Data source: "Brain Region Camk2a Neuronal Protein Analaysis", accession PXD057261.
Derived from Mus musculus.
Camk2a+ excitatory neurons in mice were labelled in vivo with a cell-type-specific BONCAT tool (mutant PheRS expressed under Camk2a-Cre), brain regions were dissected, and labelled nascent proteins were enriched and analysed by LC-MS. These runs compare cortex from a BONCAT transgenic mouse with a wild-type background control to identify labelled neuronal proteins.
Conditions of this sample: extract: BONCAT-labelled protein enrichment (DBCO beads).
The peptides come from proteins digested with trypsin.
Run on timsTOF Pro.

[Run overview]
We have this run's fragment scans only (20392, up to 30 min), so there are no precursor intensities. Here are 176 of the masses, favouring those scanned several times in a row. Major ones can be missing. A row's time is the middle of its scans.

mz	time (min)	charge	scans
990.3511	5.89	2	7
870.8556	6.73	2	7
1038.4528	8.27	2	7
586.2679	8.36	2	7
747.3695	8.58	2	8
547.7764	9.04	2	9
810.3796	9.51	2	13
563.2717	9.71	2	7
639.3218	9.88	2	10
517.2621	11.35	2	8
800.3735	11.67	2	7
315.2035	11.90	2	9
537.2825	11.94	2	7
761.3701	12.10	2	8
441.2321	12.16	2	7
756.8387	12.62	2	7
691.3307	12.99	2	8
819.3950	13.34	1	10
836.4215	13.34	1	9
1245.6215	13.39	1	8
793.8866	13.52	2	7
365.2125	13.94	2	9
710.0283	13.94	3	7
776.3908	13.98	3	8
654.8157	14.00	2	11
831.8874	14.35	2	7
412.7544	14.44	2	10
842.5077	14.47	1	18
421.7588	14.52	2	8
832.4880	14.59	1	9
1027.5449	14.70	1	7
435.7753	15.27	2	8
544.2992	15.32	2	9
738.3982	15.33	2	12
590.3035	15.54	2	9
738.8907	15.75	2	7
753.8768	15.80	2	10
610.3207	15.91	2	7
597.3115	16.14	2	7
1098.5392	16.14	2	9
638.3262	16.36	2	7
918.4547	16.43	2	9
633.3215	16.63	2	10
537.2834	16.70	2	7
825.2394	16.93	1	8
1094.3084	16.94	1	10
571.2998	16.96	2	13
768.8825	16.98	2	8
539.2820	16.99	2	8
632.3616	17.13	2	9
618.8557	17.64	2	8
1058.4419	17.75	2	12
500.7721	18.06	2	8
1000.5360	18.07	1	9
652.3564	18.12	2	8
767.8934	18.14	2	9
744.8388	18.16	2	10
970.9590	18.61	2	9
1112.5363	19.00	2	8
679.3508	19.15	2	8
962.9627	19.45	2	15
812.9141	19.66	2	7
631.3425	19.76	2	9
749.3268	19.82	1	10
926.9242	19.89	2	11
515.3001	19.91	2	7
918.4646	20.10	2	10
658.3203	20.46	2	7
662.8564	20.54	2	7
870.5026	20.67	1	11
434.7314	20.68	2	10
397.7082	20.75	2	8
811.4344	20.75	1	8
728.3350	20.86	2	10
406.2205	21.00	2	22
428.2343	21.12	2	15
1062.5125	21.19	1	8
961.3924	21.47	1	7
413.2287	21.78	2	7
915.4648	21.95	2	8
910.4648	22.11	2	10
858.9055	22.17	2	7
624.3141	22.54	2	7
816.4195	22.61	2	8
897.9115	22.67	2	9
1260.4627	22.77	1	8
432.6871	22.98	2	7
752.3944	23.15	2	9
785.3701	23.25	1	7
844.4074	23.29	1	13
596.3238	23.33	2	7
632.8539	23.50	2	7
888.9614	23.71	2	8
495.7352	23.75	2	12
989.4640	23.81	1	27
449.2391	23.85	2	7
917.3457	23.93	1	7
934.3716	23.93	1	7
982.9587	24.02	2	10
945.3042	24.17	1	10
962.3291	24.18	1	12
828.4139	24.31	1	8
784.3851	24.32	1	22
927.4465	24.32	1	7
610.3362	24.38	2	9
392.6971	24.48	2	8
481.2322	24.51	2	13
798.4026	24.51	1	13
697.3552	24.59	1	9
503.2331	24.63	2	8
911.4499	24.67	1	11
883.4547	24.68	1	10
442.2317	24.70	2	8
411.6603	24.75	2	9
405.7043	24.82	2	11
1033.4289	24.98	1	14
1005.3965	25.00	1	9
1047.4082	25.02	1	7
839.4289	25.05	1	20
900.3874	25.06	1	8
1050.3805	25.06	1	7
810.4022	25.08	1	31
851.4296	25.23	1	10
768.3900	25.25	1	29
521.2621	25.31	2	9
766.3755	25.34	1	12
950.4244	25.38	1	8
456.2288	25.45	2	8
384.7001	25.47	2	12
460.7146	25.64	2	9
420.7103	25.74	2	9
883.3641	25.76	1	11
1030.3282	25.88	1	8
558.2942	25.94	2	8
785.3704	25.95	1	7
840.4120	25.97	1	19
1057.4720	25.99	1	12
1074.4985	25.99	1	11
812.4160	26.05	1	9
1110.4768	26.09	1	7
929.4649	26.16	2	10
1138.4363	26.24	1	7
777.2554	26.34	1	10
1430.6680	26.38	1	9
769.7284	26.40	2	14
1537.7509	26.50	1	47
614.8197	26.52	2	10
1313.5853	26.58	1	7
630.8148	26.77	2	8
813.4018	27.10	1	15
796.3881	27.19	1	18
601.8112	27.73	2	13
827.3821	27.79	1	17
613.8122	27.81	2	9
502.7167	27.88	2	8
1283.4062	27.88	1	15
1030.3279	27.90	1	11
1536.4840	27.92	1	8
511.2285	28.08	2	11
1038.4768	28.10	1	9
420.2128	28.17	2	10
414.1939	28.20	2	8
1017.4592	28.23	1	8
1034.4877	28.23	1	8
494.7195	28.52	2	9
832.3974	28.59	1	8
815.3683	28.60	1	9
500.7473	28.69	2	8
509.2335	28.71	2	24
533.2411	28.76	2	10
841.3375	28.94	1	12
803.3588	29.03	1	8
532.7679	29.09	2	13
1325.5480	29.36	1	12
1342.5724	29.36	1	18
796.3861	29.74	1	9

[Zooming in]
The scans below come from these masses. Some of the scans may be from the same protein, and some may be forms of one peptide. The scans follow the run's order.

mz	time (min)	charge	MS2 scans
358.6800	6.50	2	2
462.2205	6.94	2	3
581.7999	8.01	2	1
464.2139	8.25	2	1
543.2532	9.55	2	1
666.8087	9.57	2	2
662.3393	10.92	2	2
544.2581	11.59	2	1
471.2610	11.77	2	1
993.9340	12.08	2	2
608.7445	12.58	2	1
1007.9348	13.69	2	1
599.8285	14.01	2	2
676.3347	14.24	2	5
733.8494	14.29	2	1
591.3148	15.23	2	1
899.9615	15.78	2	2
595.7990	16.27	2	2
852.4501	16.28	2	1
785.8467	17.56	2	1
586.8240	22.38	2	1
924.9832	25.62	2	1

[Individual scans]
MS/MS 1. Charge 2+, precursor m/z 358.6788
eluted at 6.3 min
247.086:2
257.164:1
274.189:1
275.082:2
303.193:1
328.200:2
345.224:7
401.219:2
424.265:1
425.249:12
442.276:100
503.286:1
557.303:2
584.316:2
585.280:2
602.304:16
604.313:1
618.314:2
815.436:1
Matched peaks: 274.189 (y2 +VR), 345.224 (y3 +A), 442.276 (y4 +P), 602.304 (y5 +C(+57.02)), 275.082 (b3 +GGC(+57.02)), 257.164 (y2-NH3), 328.200 (y3-NH3), 424.265 (y4-H2O), 425.249 (y4-NH3), 585.280 (y5-NH3), 247.086 (a3)
Peptide: GGC(+57.02)PAVR (0.95)
Source protein: Ras/Rap GTPase-activating protein SynGAP (Syngap1, F6SEU4)

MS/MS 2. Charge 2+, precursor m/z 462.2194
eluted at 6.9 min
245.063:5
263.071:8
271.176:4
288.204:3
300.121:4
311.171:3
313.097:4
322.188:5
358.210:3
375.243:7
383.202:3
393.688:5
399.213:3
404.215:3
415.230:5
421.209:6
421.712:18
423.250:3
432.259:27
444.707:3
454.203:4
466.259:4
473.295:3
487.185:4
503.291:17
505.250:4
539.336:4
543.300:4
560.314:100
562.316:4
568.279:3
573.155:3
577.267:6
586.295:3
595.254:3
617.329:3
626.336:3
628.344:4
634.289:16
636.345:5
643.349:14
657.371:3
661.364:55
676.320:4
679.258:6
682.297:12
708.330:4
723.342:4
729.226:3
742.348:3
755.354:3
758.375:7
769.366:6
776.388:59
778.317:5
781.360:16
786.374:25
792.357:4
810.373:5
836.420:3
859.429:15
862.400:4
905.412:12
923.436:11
Matched peaks: 288.204 (y2 +IR), 432.259 (y4 +GS), 503.291 (y5 +A), 560.314 (y6 +G), 661.364 (y7 +T), 776.388 (y8 +D), 263.071 (b2 +M(+15.99)D), 271.176 (y2-NH3), 358.210 (y3-NH3), 415.230 (y4-NH3), 643.349 (y7-H2O), 758.375 (y8-H2O), 245.063 (b2-H2O), 300.121 (b3-CH4SO)
Peptide: M(+15.99)DTGAGSIR (0.99)
Source protein: ATPase inhibitor, mitochondrial (Atp5if1, O35143)

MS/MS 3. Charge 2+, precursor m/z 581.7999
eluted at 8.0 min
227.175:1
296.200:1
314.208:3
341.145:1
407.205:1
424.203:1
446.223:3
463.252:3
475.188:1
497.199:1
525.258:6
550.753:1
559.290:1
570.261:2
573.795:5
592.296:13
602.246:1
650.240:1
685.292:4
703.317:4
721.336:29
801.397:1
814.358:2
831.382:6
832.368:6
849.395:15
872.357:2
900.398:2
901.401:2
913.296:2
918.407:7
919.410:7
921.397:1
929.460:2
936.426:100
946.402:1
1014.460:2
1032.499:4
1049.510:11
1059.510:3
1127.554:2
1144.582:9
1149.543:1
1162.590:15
Matched peaks: 463.252 (y4), 592.296 (y5 +E), 721.336 (y6 +E), 849.395 (y7 +Q), 936.426 (y8 +S), 1049.510 (y9 +L), 525.258 (y9(2+)), 227.175 (b2 +LL), 314.208 (b3 +S), 929.460 (b8), 446.223 (y4-NH3), 703.317 (y6-H2O), 831.382 (y7-H2O), 832.368 (y7-NH3), 918.407 (y8-H2O), 919.410 (y8-NH3), 296.200 (b3-H2O), 1162.590 (prec)
Peptide: LLSQEEQTSK (0.99)
Source protein: Ras/Rap GTPase-activating protein SynGAP (Syngap1, F6SEU4)

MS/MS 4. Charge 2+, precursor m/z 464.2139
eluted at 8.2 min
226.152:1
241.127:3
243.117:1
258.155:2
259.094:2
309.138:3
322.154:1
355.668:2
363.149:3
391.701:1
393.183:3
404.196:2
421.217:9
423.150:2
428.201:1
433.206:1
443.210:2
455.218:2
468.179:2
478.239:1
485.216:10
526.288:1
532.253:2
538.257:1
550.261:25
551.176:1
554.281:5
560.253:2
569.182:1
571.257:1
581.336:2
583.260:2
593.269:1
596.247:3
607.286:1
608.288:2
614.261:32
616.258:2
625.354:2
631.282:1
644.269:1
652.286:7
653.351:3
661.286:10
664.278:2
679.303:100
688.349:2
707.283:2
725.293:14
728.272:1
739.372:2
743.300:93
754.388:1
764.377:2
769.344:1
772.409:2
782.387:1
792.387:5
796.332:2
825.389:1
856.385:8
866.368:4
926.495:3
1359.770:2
Matched peaks: 322.154 (y2 +M(+15.99)R), 485.216 (y3 +Y), 614.261 (y4 +E), 743.300 (y5 +E), 856.385 (y6 +I), 443.210 (b4), 258.155 (y2-CH4SO), 421.217 (y3-CH4SO), 550.261 (y4-CH4SO), 596.247 (y4-H2O), 679.303 (y5-CH4SO), 725.293 (y5-H2O), 363.149 (y5-H2O(2+)), 792.387 (y6-CH4SO), 259.094 (int EE)
Peptide: AIEEYM(+15.99)R (0.99)
Source protein: Ras/Rap GTPase-activating protein SynGAP (Syngap1, F6SEU4)

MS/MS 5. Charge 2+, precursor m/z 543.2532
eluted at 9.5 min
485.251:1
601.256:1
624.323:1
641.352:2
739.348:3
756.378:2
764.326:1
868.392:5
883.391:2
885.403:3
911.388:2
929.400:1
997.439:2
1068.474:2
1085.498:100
Matched peaks: 485.251 (y3 +YFR), 641.352 (y4 +R), 756.378 (y5 +D), 601.256 (b5), 764.326 (b6 +Y), 911.388 (b7 +F), 624.323 (y4-NH3), 739.348 (y5-NH3), 868.392 (y6-NH3), 997.439 (y7-NH3), 883.391 (a7), 1085.498 (prec)
Peptide: AEEDRYFR (0.99)
Source protein: ATPase inhibitor, mitochondrial (Atp5if1, O35143)

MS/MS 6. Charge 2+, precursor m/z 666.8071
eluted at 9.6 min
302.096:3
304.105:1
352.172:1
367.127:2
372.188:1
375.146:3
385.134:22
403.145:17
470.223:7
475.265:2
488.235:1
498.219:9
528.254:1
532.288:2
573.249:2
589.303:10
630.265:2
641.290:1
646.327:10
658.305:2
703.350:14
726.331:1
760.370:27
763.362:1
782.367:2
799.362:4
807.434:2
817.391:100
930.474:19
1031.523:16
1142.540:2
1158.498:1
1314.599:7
Matched peaks: 475.265 (y5), 532.288 (y6 +G), 589.303 (y7 +G), 646.327 (y8 +G), 703.350 (y9 +G), 352.172 (y9(2+)), 760.370 (y10 +G), 817.391 (y11 +G), 930.474 (y12 +L), 1031.523 (y13 +T), 302.096 (b3 +(+27.99)-GSE), 403.145 (b4 +T), 573.249 (b6 +LG), 630.265 (b7 +G), 1158.498 (b15), 1142.540 (y14-H2O), 385.134 (b4-H2O), 498.219 (b5-H2O), 658.305 (prec-NH3(2+))
Peptide: (+27.99)-GSETLGGGGGGAAGTR (0.85) or another sequence or form (0.15)
Source protein: Sodium- and chloride-dependent GABA transporter 3 (Slc6a11, P31650)

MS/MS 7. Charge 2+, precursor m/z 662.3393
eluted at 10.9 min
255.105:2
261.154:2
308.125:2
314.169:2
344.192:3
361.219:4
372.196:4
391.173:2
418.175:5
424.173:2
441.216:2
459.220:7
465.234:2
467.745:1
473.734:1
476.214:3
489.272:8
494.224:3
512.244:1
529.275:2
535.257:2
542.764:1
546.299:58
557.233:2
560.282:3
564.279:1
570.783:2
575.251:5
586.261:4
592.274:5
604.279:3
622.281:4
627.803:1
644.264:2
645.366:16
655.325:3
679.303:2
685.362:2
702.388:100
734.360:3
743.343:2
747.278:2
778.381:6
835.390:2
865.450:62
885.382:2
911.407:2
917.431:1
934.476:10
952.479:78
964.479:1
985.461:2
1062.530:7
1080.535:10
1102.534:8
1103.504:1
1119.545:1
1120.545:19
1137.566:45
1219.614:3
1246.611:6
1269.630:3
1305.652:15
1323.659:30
Matched peaks: 361.219 (y3 +SVR), 489.272 (y4 +Q), 546.299 (y5 +G), 645.366 (y6 +V), 702.388 (y7 +G), 865.450 (y8 +Y), 952.479 (y9 +S), 1080.535 (y10 +Q), 1137.566 (y11 +G), 459.220 (b5), 622.281 (b6 +Y), 679.303 (b7 +G), 778.381 (b8 +V), 835.390 (b9 +G), 344.192 (y3-NH3), 529.275 (y5-NH3), 685.362 (y7-NH3), 934.476 (y9-H2O), 467.745 (y9-H2O(2+)), 1062.530 (y10-H2O), 1119.545 (y11-H2O), 1120.545 (y11-NH3), 560.282 (y11-H2O(2+)), 1219.614 (y12-NH3), 604.279 (b6-H2O), 1323.659 (prec), 308.125 (int SYG)
Peptide: SVGQSYGVGQSVR (0.99)
Source protein: Activity-dependent neuroprotector homeobox protein (Adnp, Q9Z103)

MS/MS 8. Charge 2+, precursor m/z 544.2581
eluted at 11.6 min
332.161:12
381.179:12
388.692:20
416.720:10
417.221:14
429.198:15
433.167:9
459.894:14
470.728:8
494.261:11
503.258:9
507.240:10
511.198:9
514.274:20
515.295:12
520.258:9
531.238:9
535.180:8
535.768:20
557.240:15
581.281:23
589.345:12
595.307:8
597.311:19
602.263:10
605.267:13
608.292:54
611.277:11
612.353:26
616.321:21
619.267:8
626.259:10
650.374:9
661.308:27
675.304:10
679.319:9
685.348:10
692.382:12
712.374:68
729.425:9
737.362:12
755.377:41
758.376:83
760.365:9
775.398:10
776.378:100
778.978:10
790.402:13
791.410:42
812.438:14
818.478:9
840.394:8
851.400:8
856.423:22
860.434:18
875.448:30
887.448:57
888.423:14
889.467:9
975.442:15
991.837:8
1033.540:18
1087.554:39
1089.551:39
Matched peaks: 507.240 (y4), 608.292 (y5 +T), 679.319 (y6 +A), 776.378 (y7 +P), 388.692 (y7(2+)), 889.467 (y8 +I), 661.308 (y6-H2O), 758.376 (y7-H2O), 602.263 (int PATM(+15.99)NA)
Peptide: (-17.03)-QSIPATM(+15.99)NAR (0.90)
Source protein: Tenascin-R (Tnr, Q8BYI9)

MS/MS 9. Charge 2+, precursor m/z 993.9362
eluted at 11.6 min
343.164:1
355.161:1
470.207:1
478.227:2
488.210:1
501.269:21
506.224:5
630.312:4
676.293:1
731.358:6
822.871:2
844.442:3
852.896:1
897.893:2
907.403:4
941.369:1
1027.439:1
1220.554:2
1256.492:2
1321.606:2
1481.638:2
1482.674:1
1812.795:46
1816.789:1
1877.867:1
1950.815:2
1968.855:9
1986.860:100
Matched peaks: 501.269 (y4), 630.312 (y5 +E), 731.358 (y6 +T), 844.442 (y7 +I), 1220.554 (y11), 1321.606 (y12 +T), 1481.638 (y13 +C(+57.02)), 822.871 (y14(2+) +Y), 1812.795 (y16 +PA), 343.164 (b4), 506.224 (b5 +Y), 941.369 (b9), 1256.492 (b12 +SDI), 897.893 (y16-H2O(2+)), 488.210 (b5-H2O), 478.227 (a5), 1986.860 (prec), 355.161 (int PEQ)
Peptide: SSPAYC(+57.02)TSSSDITEPEQK (0.99)
Source protein: Ras/Rap GTPase-activating protein SynGAP (Syngap1, F6SEU4)

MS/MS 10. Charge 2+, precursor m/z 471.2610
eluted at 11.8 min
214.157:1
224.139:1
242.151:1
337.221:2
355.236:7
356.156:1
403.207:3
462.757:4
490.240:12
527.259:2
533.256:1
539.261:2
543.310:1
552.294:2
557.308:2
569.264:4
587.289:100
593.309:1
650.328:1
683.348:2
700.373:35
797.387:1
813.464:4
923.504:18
Matched peaks: 403.207 (y4), 490.240 (y5 +S), 587.289 (y6 +P), 700.373 (y7 +L), 813.464 (y8 +L), 242.151 (b2 +QL), 355.236 (b3 +L), 683.348 (y7-NH3), 224.139 (b2-H2O), 214.157 (a2), 356.156 (int PSGN)
Peptide: QLLPSGNGR (0.99)
Source protein: Activity-dependent neuroprotector homeobox protein (Adnp, Q9Z103)

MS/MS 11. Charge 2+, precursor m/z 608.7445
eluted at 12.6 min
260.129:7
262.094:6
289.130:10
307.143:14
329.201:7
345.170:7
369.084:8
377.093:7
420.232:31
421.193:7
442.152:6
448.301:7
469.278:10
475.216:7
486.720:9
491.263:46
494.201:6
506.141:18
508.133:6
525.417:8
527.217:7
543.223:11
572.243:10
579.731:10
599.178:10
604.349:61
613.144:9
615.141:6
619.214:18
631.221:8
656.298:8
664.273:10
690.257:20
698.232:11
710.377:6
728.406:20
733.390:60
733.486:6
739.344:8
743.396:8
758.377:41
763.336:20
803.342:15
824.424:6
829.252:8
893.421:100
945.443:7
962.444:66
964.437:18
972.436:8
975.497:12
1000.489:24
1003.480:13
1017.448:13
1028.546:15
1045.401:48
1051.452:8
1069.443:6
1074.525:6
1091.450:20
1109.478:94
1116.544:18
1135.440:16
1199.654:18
Matched peaks: 307.143 (y2 +C(+57.02)K), 420.232 (y3 +L), 491.263 (y4 +A), 604.349 (y5 +L), 733.390 (y6 +E), 893.421 (y7 +C(+57.02)), 613.144 (b4), 289.130 (y2-H2O)
Peptide: M(+31.99)C(+57.02)C(+57.02)ELALC(+57.02)K (0.90)
Source protein: Ras/Rap GTPase-activating protein SynGAP (Syngap1, F6SEU4)

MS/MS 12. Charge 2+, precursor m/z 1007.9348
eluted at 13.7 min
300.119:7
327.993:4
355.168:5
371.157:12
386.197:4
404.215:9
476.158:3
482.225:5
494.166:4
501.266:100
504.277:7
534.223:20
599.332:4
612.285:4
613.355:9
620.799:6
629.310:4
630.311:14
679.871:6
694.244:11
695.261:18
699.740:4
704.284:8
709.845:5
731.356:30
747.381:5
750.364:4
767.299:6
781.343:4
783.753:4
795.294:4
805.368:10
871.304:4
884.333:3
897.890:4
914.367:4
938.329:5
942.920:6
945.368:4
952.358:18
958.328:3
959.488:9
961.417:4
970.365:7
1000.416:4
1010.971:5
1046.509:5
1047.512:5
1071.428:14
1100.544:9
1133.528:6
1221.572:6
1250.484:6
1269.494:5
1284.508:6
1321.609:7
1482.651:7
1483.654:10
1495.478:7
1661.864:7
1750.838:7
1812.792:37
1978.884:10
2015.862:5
Relative to scan 9, this peptide measures about 28.00 Da heavier. The peaks in common include scan 9's y4, y5, y6, y12 and y16. Moved by the same mass: scan 9's b4 to 371.157, b5 to 534.223, b12 to 1284.508.
Matched peaks: 404.215 (y3 +EQK), 501.266 (y4 +P), 630.311 (y5 +E), 731.356 (y6 +T), 1046.509 (y9 +SDI), 1133.528 (y10 +S), 1321.609 (y12 +TS), 1812.792 (y16), 300.119 (b3 +(+27.99)-SSP), 371.157 (b4 +A), 534.223 (b5 +Y), 694.244 (b6 +C(+57.02)), 795.294 (b7 +T), 1284.508 (b12), 386.197 (y3-H2O), 897.890 (y16-H2O(2+)), 767.299 (a7), 1047.512 (y9 M+1)
Peptide: (+27.99)-SSPAYC(+57.02)TSSSDITEPEQK (0.90)
Source protein: Ras/Rap GTPase-activating protein SynGAP (Syngap1, F6SEU4)

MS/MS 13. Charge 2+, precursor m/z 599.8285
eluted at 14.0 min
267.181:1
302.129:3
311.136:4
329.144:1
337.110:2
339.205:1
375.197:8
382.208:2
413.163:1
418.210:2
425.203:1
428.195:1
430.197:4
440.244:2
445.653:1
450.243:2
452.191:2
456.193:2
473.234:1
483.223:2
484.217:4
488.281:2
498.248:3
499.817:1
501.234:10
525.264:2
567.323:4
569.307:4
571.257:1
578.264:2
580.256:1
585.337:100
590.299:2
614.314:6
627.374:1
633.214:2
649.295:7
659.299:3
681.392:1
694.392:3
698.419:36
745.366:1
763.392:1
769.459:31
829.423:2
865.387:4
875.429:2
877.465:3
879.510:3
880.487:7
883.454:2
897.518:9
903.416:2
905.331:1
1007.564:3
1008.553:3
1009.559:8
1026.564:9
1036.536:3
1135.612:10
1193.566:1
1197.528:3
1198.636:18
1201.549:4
Matched peaks: 375.197 (y4), 488.281 (y5 +L), 585.337 (y6 +P), 698.419 (y7 +L), 769.459 (y8 +A), 897.518 (y9 +Q), 1026.564 (y10 +E), 302.129 (b3 +TAE), 430.197 (b4 +Q), 501.234 (b5 +A), 614.314 (b6 +L), 681.392 (y7-NH3), 880.487 (y9-NH3), 1008.553 (y10-H2O), 413.163 (b4-NH3), 483.223 (b5-H2O), 473.234 (a5), 311.136 (int AEQ-H2O), 329.144 (int AEQ), 382.208 (int PLGN)
Peptide: TAEQALPLGNGK (0.99)
Source protein: Sodium- and chloride-dependent GABA transporter 3 (Slc6a11, P31650)

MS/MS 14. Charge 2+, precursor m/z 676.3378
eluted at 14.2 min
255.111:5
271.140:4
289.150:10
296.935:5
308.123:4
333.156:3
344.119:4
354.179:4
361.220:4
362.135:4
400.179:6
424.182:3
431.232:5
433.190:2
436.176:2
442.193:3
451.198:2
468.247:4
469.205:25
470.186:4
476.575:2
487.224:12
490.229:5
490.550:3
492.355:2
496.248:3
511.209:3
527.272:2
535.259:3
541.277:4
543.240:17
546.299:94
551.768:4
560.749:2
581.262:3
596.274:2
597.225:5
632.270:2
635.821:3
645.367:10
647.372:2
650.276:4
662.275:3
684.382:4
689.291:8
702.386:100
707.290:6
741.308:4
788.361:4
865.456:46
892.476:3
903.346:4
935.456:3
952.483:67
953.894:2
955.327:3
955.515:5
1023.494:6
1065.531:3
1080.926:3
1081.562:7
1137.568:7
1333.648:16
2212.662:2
Against scan 7, this peptide measures about 28.00 Da heavier. Recurring here: that scan's y3, y5, y6, y7, y8, y9 and y11. Moved by the same mass: scan 7's b5 to 487.224, b6 to 650.276, b7 to 707.290.
Matched peaks: 361.220 (y3 +SVR), 546.299 (y5 +GQ), 645.367 (y6 +V), 702.386 (y7 +G), 865.456 (y8 +Y), 952.483 (y9 +S), 1137.568 (y11 +GQ), 400.179 (b4), 487.224 (b5 +S), 650.276 (b6 +Y), 707.290 (b7 +G), 684.382 (y7-H2O), 935.456 (y9-NH3), 469.205 (b5-H2O), 470.186 (b5-NH3), 632.270 (b6-H2O), 689.291 (b7-H2O), 788.361 (b8-H2O), 308.123 (int SYG)
Peptide: (+27.99)-SVGQSYGVGQSVR (0.85) or another sequence or form (0.15)
Source protein: Activity-dependent neuroprotector homeobox protein (Adnp, Q9Z103)

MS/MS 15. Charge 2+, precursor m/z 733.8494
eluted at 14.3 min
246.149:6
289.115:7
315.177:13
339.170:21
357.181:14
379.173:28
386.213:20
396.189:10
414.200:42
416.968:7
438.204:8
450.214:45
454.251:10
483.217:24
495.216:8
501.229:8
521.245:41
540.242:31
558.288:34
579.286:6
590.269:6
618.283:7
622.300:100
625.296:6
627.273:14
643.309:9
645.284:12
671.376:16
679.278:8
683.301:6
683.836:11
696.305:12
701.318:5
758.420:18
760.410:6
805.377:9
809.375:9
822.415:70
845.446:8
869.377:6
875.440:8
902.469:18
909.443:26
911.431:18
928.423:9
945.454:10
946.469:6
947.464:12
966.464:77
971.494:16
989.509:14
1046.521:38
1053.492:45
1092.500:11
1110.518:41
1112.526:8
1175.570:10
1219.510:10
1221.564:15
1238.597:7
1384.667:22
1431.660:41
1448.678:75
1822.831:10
Matched peaks: 379.173 (y3 +GM(+15.99)R), 450.214 (y4 +A), 521.245 (y5 +A), 622.300 (y6 +T), 822.415 (y8 +SI), 909.443 (y9 +S), 966.464 (y10 +G), 1053.492 (y11 +S), 1110.518 (y12 +G), 1238.597 (y13 +Q), 357.181 (b3 +(+27.99)-LSQ), 414.200 (b4 +G), 501.229 (b5 +S), 645.284 (b7 +GS), 315.177 (y3-CH4SO), 386.213 (y4-CH4SO), 758.420 (y8-CH4SO), 805.377 (y8-NH3), 845.446 (y9-CH4SO), 902.469 (y10-CH4SO), 1046.521 (y12-CH4SO), 1092.500 (y12-H2O), 1221.564 (y13-NH3), 339.170 (b3-H2O), 396.189 (b4-H2O), 483.217 (b5-H2O), 540.242 (b6-H2O), 627.273 (b7-H2O), 928.423 (b10-H2O), 289.115 (int GSGS)
Peptide: (+27.99)-LSQGSGSSITAAGM(+15.99)R (0.85) or another sequence or form (0.15)
Source protein: Ras/Rap GTPase-activating protein SynGAP (Syngap1, F6SEU4)

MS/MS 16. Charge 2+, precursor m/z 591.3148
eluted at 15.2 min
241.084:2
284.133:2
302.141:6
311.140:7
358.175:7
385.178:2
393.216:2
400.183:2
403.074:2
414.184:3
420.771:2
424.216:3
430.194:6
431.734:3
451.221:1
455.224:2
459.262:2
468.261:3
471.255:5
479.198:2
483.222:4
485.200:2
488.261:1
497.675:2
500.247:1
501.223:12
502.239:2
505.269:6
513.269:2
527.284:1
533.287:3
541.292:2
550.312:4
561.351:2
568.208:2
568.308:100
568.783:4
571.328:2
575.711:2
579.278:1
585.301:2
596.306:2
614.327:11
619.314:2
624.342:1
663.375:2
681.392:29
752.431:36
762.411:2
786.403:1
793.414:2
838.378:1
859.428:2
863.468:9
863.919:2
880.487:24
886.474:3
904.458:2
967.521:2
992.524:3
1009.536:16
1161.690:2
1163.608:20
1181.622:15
Against scan 13, the neutral mass is about 17.03 Da lighter. The peaks in common include that scan's b4 and b5. Shifted by that mass: scan 13's y4 to 358.175, y5 to 471.255, y6 to 568.308, y7 to 681.392, y8 to 752.431.
Matched peaks: 358.175 (y4), 471.255 (y5 +L), 568.308 (y6 +P), 681.392 (y7 +L), 752.431 (y8 +A), 880.487 (y9 +Q), 1009.536 (y10 +E), 505.269 (y10(2+)), 430.194 (b4), 501.223 (b5 +A), 483.222 (b5-H2O), 596.306 (b6-H2O), 863.468 (b9-H2O), 1181.622 (prec), 400.183 (int AEQA)
Peptide: TAEQALPLGN(-17.03)GK (0.60) or another sequence or form (0.40)
Source protein: Sodium- and chloride-dependent GABA transporter 3 (Slc6a11, P31650), if the peptide is right

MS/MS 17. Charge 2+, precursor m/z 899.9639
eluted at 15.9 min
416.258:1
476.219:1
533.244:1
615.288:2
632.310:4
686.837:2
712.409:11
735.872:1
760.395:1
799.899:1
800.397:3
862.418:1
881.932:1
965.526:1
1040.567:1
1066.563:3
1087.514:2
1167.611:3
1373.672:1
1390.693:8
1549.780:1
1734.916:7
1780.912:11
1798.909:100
Matched peaks: 416.258 (y3 +QLR), 712.409 (y6 +PAQ), 965.526 (y9 +D(-18.01)GV), 1066.563 (y10 +T), 1167.611 (y11 +T), 735.872 (y14(2+) +M(+15.99)GV), 799.899 (y15(2+) +Q), 476.219 (b4), 533.244 (b5 +G), 632.310 (b6 +V), 1087.514 (b11), 615.288 (b6-NH3), 1798.909 (prec)
Peptide: LSQM(+15.99)GVTTD(-18.01)GVPAQQLR (0.75) or LSQM(+15.99)GVTT(-18.01)DGVPAQQLR (0.10) or another sequence or form (0.15)
The doubt is over which residue is modified.
Source protein: Ras/Rap GTPase-activating protein SynGAP (Syngap1, F6SEU4)

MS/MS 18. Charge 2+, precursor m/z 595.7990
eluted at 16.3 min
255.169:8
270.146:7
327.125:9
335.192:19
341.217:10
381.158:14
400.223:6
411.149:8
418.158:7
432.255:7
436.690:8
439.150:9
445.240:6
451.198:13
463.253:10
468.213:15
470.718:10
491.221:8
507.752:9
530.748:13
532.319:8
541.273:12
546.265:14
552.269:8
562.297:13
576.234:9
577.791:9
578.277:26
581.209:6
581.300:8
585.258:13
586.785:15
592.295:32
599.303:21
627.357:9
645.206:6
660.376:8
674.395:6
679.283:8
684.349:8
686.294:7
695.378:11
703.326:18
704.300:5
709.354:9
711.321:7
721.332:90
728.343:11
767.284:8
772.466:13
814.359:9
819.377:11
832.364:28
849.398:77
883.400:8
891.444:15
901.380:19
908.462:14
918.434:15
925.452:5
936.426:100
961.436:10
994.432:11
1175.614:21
Compared with scan 3, this peptide measures about 28.00 Da heavier. The peaks in common include that scan's y4, y5, y6, y7 and y8. Moved by the same mass: scan 3's b2 to 255.169.
Matched peaks: 335.192 (y3 +TSK), 463.253 (y4 +Q), 592.295 (y5 +E), 721.332 (y6 +E), 849.398 (y7 +Q), 936.426 (y8 +S), 255.169 (b2 +(+27.99)-LL), 599.303 (b5 +SQE), 728.343 (b6 +E), 445.240 (y4-H2O), 703.326 (y6-H2O), 704.300 (y6-NH3), 832.364 (y7-NH3), 918.434 (y8-H2O), 581.300 (b5-H2O), 711.321 (b6-NH3), 586.785 (prec-H2O(2+))
Peptide: (+27.99)-LLSQEEQTSK (0.90)
Source protein: Ras/Rap GTPase-activating protein SynGAP (Syngap1, F6SEU4)

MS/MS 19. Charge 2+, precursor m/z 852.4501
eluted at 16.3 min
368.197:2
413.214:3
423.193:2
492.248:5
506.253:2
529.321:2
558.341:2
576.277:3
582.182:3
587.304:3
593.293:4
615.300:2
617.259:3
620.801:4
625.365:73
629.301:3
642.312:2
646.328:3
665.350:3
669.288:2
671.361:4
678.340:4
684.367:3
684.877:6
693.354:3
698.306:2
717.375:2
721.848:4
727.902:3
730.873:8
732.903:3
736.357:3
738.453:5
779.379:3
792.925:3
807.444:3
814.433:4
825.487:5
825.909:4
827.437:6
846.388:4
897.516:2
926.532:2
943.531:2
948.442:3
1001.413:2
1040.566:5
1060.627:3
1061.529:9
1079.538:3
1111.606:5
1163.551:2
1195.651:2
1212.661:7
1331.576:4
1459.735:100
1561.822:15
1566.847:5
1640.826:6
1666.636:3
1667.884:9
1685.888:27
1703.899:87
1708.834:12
Matched peaks: 625.365 (y6), 738.453 (y7 +L), 825.487 (y8 +S), 926.532 (y9 +T), 1040.566 (y10 +N), 1111.606 (y11 +A), 1212.661 (y12 +T), 492.248 (b4), 593.293 (b5 +T), 1079.538 (b10), 1195.651 (y12-NH3), 576.277 (b5-NH3), 646.328 (b6-H2O), 948.442 (b9-H2O), 1061.529 (b10-H2O), 1703.899 (prec)
Peptide: YSLQTANTSLPPGQVK (0.90)
Source protein: Activity-dependent neuroprotector homeobox protein (Adnp, Q9Z103)

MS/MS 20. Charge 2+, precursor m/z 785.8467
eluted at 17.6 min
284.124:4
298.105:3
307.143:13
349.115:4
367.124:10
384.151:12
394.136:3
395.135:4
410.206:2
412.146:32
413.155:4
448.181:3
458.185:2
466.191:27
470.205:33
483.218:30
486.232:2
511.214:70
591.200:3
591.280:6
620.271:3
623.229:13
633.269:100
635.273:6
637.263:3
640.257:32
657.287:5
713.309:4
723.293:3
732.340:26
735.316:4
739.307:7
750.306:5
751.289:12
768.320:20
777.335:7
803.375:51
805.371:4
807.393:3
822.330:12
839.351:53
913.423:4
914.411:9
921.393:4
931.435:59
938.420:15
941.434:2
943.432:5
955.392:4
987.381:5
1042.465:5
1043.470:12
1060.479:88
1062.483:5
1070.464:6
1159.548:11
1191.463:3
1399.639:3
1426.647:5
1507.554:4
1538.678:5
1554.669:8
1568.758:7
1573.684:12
Matched peaks: 307.143 (y2 +C(+57.02)K), 470.205 (y3 +Y), 633.269 (y4 +Y), 732.340 (y5 +V), 803.375 (y6 +A), 931.435 (y7 +Q), 1060.479 (y8 +E), 1159.548 (y9 +V), 298.105 (b3 +(-17.03)-QAD), 412.146 (b4 +N), 511.214 (b5 +V), 640.257 (b6 +E), 768.320 (b7 +Q), 839.351 (b8 +A), 938.420 (b9 +V), 914.411 (y7-NH3), 1042.465 (y8-H2O), 394.136 (b4-H2O), 623.229 (b6-NH3), 750.306 (b7-H2O), 751.289 (b7-NH3), 822.330 (b8-NH3), 921.393 (b9-NH3), 384.151 (a4), 483.218 (a5), 777.335 (prec-NH3(2+)), 458.185 (int DNVE)
Peptide: (-17.03)-QADNVEQAVYYC(+57.02)K (0.99)
Source protein: Activity-dependent neuroprotector homeobox protein (Adnp, Q9Z103)

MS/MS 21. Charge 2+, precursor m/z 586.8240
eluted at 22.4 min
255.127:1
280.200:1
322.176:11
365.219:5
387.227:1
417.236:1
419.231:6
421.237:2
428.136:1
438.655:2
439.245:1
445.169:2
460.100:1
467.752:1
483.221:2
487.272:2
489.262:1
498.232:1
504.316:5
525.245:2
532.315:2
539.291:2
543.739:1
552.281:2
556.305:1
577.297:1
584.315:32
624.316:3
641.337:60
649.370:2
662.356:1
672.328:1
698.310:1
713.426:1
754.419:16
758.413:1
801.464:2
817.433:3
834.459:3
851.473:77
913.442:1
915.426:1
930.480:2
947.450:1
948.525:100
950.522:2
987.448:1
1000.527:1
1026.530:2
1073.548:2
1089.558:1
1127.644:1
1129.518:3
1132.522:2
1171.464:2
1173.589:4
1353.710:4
Matched peaks: 584.315 (y5), 641.337 (y6 +G), 754.419 (y7 +L), 851.473 (y8 +P), 948.525 (y9 +P), 322.176 (b3 +(-17.03)-QLP), 419.231 (b4 +P), 532.315 (b5 +L), 624.316 (y6-NH3), 417.236 (y8-H2O(2+)), 504.316 (a5), 365.219 (int PPLG)
Peptide: (-17.03)-QLPPLGPTNPR (0.99)
Source protein: Ras/Rap GTPase-activating protein SynGAP (Syngap1, F6SEU4)

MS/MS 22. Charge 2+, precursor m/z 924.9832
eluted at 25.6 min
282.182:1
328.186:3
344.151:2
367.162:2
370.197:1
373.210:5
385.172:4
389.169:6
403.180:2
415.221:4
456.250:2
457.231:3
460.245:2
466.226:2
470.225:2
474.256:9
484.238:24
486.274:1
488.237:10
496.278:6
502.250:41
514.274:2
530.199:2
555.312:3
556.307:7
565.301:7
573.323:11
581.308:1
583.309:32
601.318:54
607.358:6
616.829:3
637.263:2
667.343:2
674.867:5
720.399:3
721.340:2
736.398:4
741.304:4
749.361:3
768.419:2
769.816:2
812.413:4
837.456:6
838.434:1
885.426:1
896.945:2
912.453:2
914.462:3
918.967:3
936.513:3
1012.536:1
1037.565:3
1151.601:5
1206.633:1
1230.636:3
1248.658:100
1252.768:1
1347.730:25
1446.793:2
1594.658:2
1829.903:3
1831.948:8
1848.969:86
Matched peaks: 607.358 (y5), 736.398 (y6 +E), 837.456 (y7 +T), 936.513 (y8 +V), 1037.565 (y9 +T), 1151.601 (y10 +N), 1248.658 (y11 +P), 1347.730 (y12 +V), 1446.793 (y13 +V), 403.180 (b4), 502.250 (b5 +V), 601.318 (b6 +V), 812.413 (b8 +PN), 1012.536 (b10 +TV), 460.245 (y8-NH3(2+)), 1230.636 (y11-H2O), 385.172 (b4-H2O), 484.238 (b5-H2O), 583.309 (b6-H2O), 474.256 (a5), 573.323 (a6), 1848.969 (prec), 373.210 (int SSVV), 389.169 (int DSSV)
Peptide: LDSSVVPNTVTEFAITR (0.99)
Source protein: Tenascin-R (Tnr, Q8BYI9)

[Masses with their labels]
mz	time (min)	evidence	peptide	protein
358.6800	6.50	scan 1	GGC(+57.02)PAVR	Syngap1
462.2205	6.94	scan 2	M(+15.99)DTGAGSIR	Atp5if1
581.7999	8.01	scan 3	LLSQEEQTSK	Syngap1
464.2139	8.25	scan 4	AIEEYM(+15.99)R	Syngap1
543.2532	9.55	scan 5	AEEDRYFR	Atp5if1
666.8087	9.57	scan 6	(+27.99)-GSETLGGGGGGAAGTR	Slc6a11
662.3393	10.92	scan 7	SVGQSYGVGQSVR	Adnp
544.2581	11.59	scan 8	(-17.03)-QSIPATM(+15.99)NAR	Tnr
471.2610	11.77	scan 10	QLLPSGNGR	Adnp
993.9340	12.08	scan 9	SSPAYC(+57.02)TSSSDITEPEQK	Syngap1
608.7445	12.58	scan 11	M(+31.99)C(+57.02)C(+57.02)ELALC(+57.02)K	Syngap1
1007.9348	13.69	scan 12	(+27.99)-SSPAYC(+57.02)TSSSDITEPEQK	Syngap1
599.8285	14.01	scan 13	TAEQALPLGNGK	Slc6a11
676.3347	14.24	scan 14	(+27.99)-SVGQSYGVGQSVR	Adnp
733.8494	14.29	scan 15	(+27.99)-LSQGSGSSITAAGM(+15.99)R	Syngap1
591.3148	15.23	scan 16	TAEQALPLGN(-17.03)GK (uncertain)	Slc6a11, if the peptide is right
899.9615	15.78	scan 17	LSQM(+15.99)GVTTD(-18.01)GVPAQQLR (site uncertain)	Syngap1
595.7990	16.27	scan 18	(+27.99)-LLSQEEQTSK	Syngap1
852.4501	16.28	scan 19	YSLQTANTSLPPGQVK	Adnp
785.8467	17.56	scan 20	(-17.03)-QADNVEQAVYYC(+57.02)K	Adnp
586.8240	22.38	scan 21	(-17.03)-QLPPLGPTNPR	Syngap1
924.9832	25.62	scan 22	LDSSVVPNTVTEFAITR	Tnr

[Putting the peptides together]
- Scans 1, 3, 4, 9, 11, 12, 15, 17, 18 and 21: 8 peptides of Ras/Rap GTPase-activating protein SynGAP (Syngap1, F6SEU4). These scans cover residues 395-401, 493-499, 545-553, 816-833, 891-922, 1220-1229 and 1295-1305 of its 1340 residues.
- Scans 2 and 5: 2 peptides of ATPase inhibitor, mitochondrial (Atp5if1, O35143). These scans cover residues 33-41 and 53-60 of its 106 residues.
- Scans 6 and 13: 2 peptides of Sodium- and chloride-dependent GABA transporter 3 (Slc6a11, P31650). These scans cover residues 2-13 and 20-35 of its 627 residues. Scan 16 may belong here too.
- Scans 7, 10, 14, 19 and 20: 4 peptides of Activity-dependent neuroprotector homeobox protein (Adnp, Q9Z103). These scans cover residues 156-168, 336-348, 368-376 and 392-407 of its 1108 residues.
- Scans 8 and 22: 2 peptides of Tenascin-R (Tnr, Q8BYI9). These scans cover residues 674-683 and 906-922 of its 1358 residues.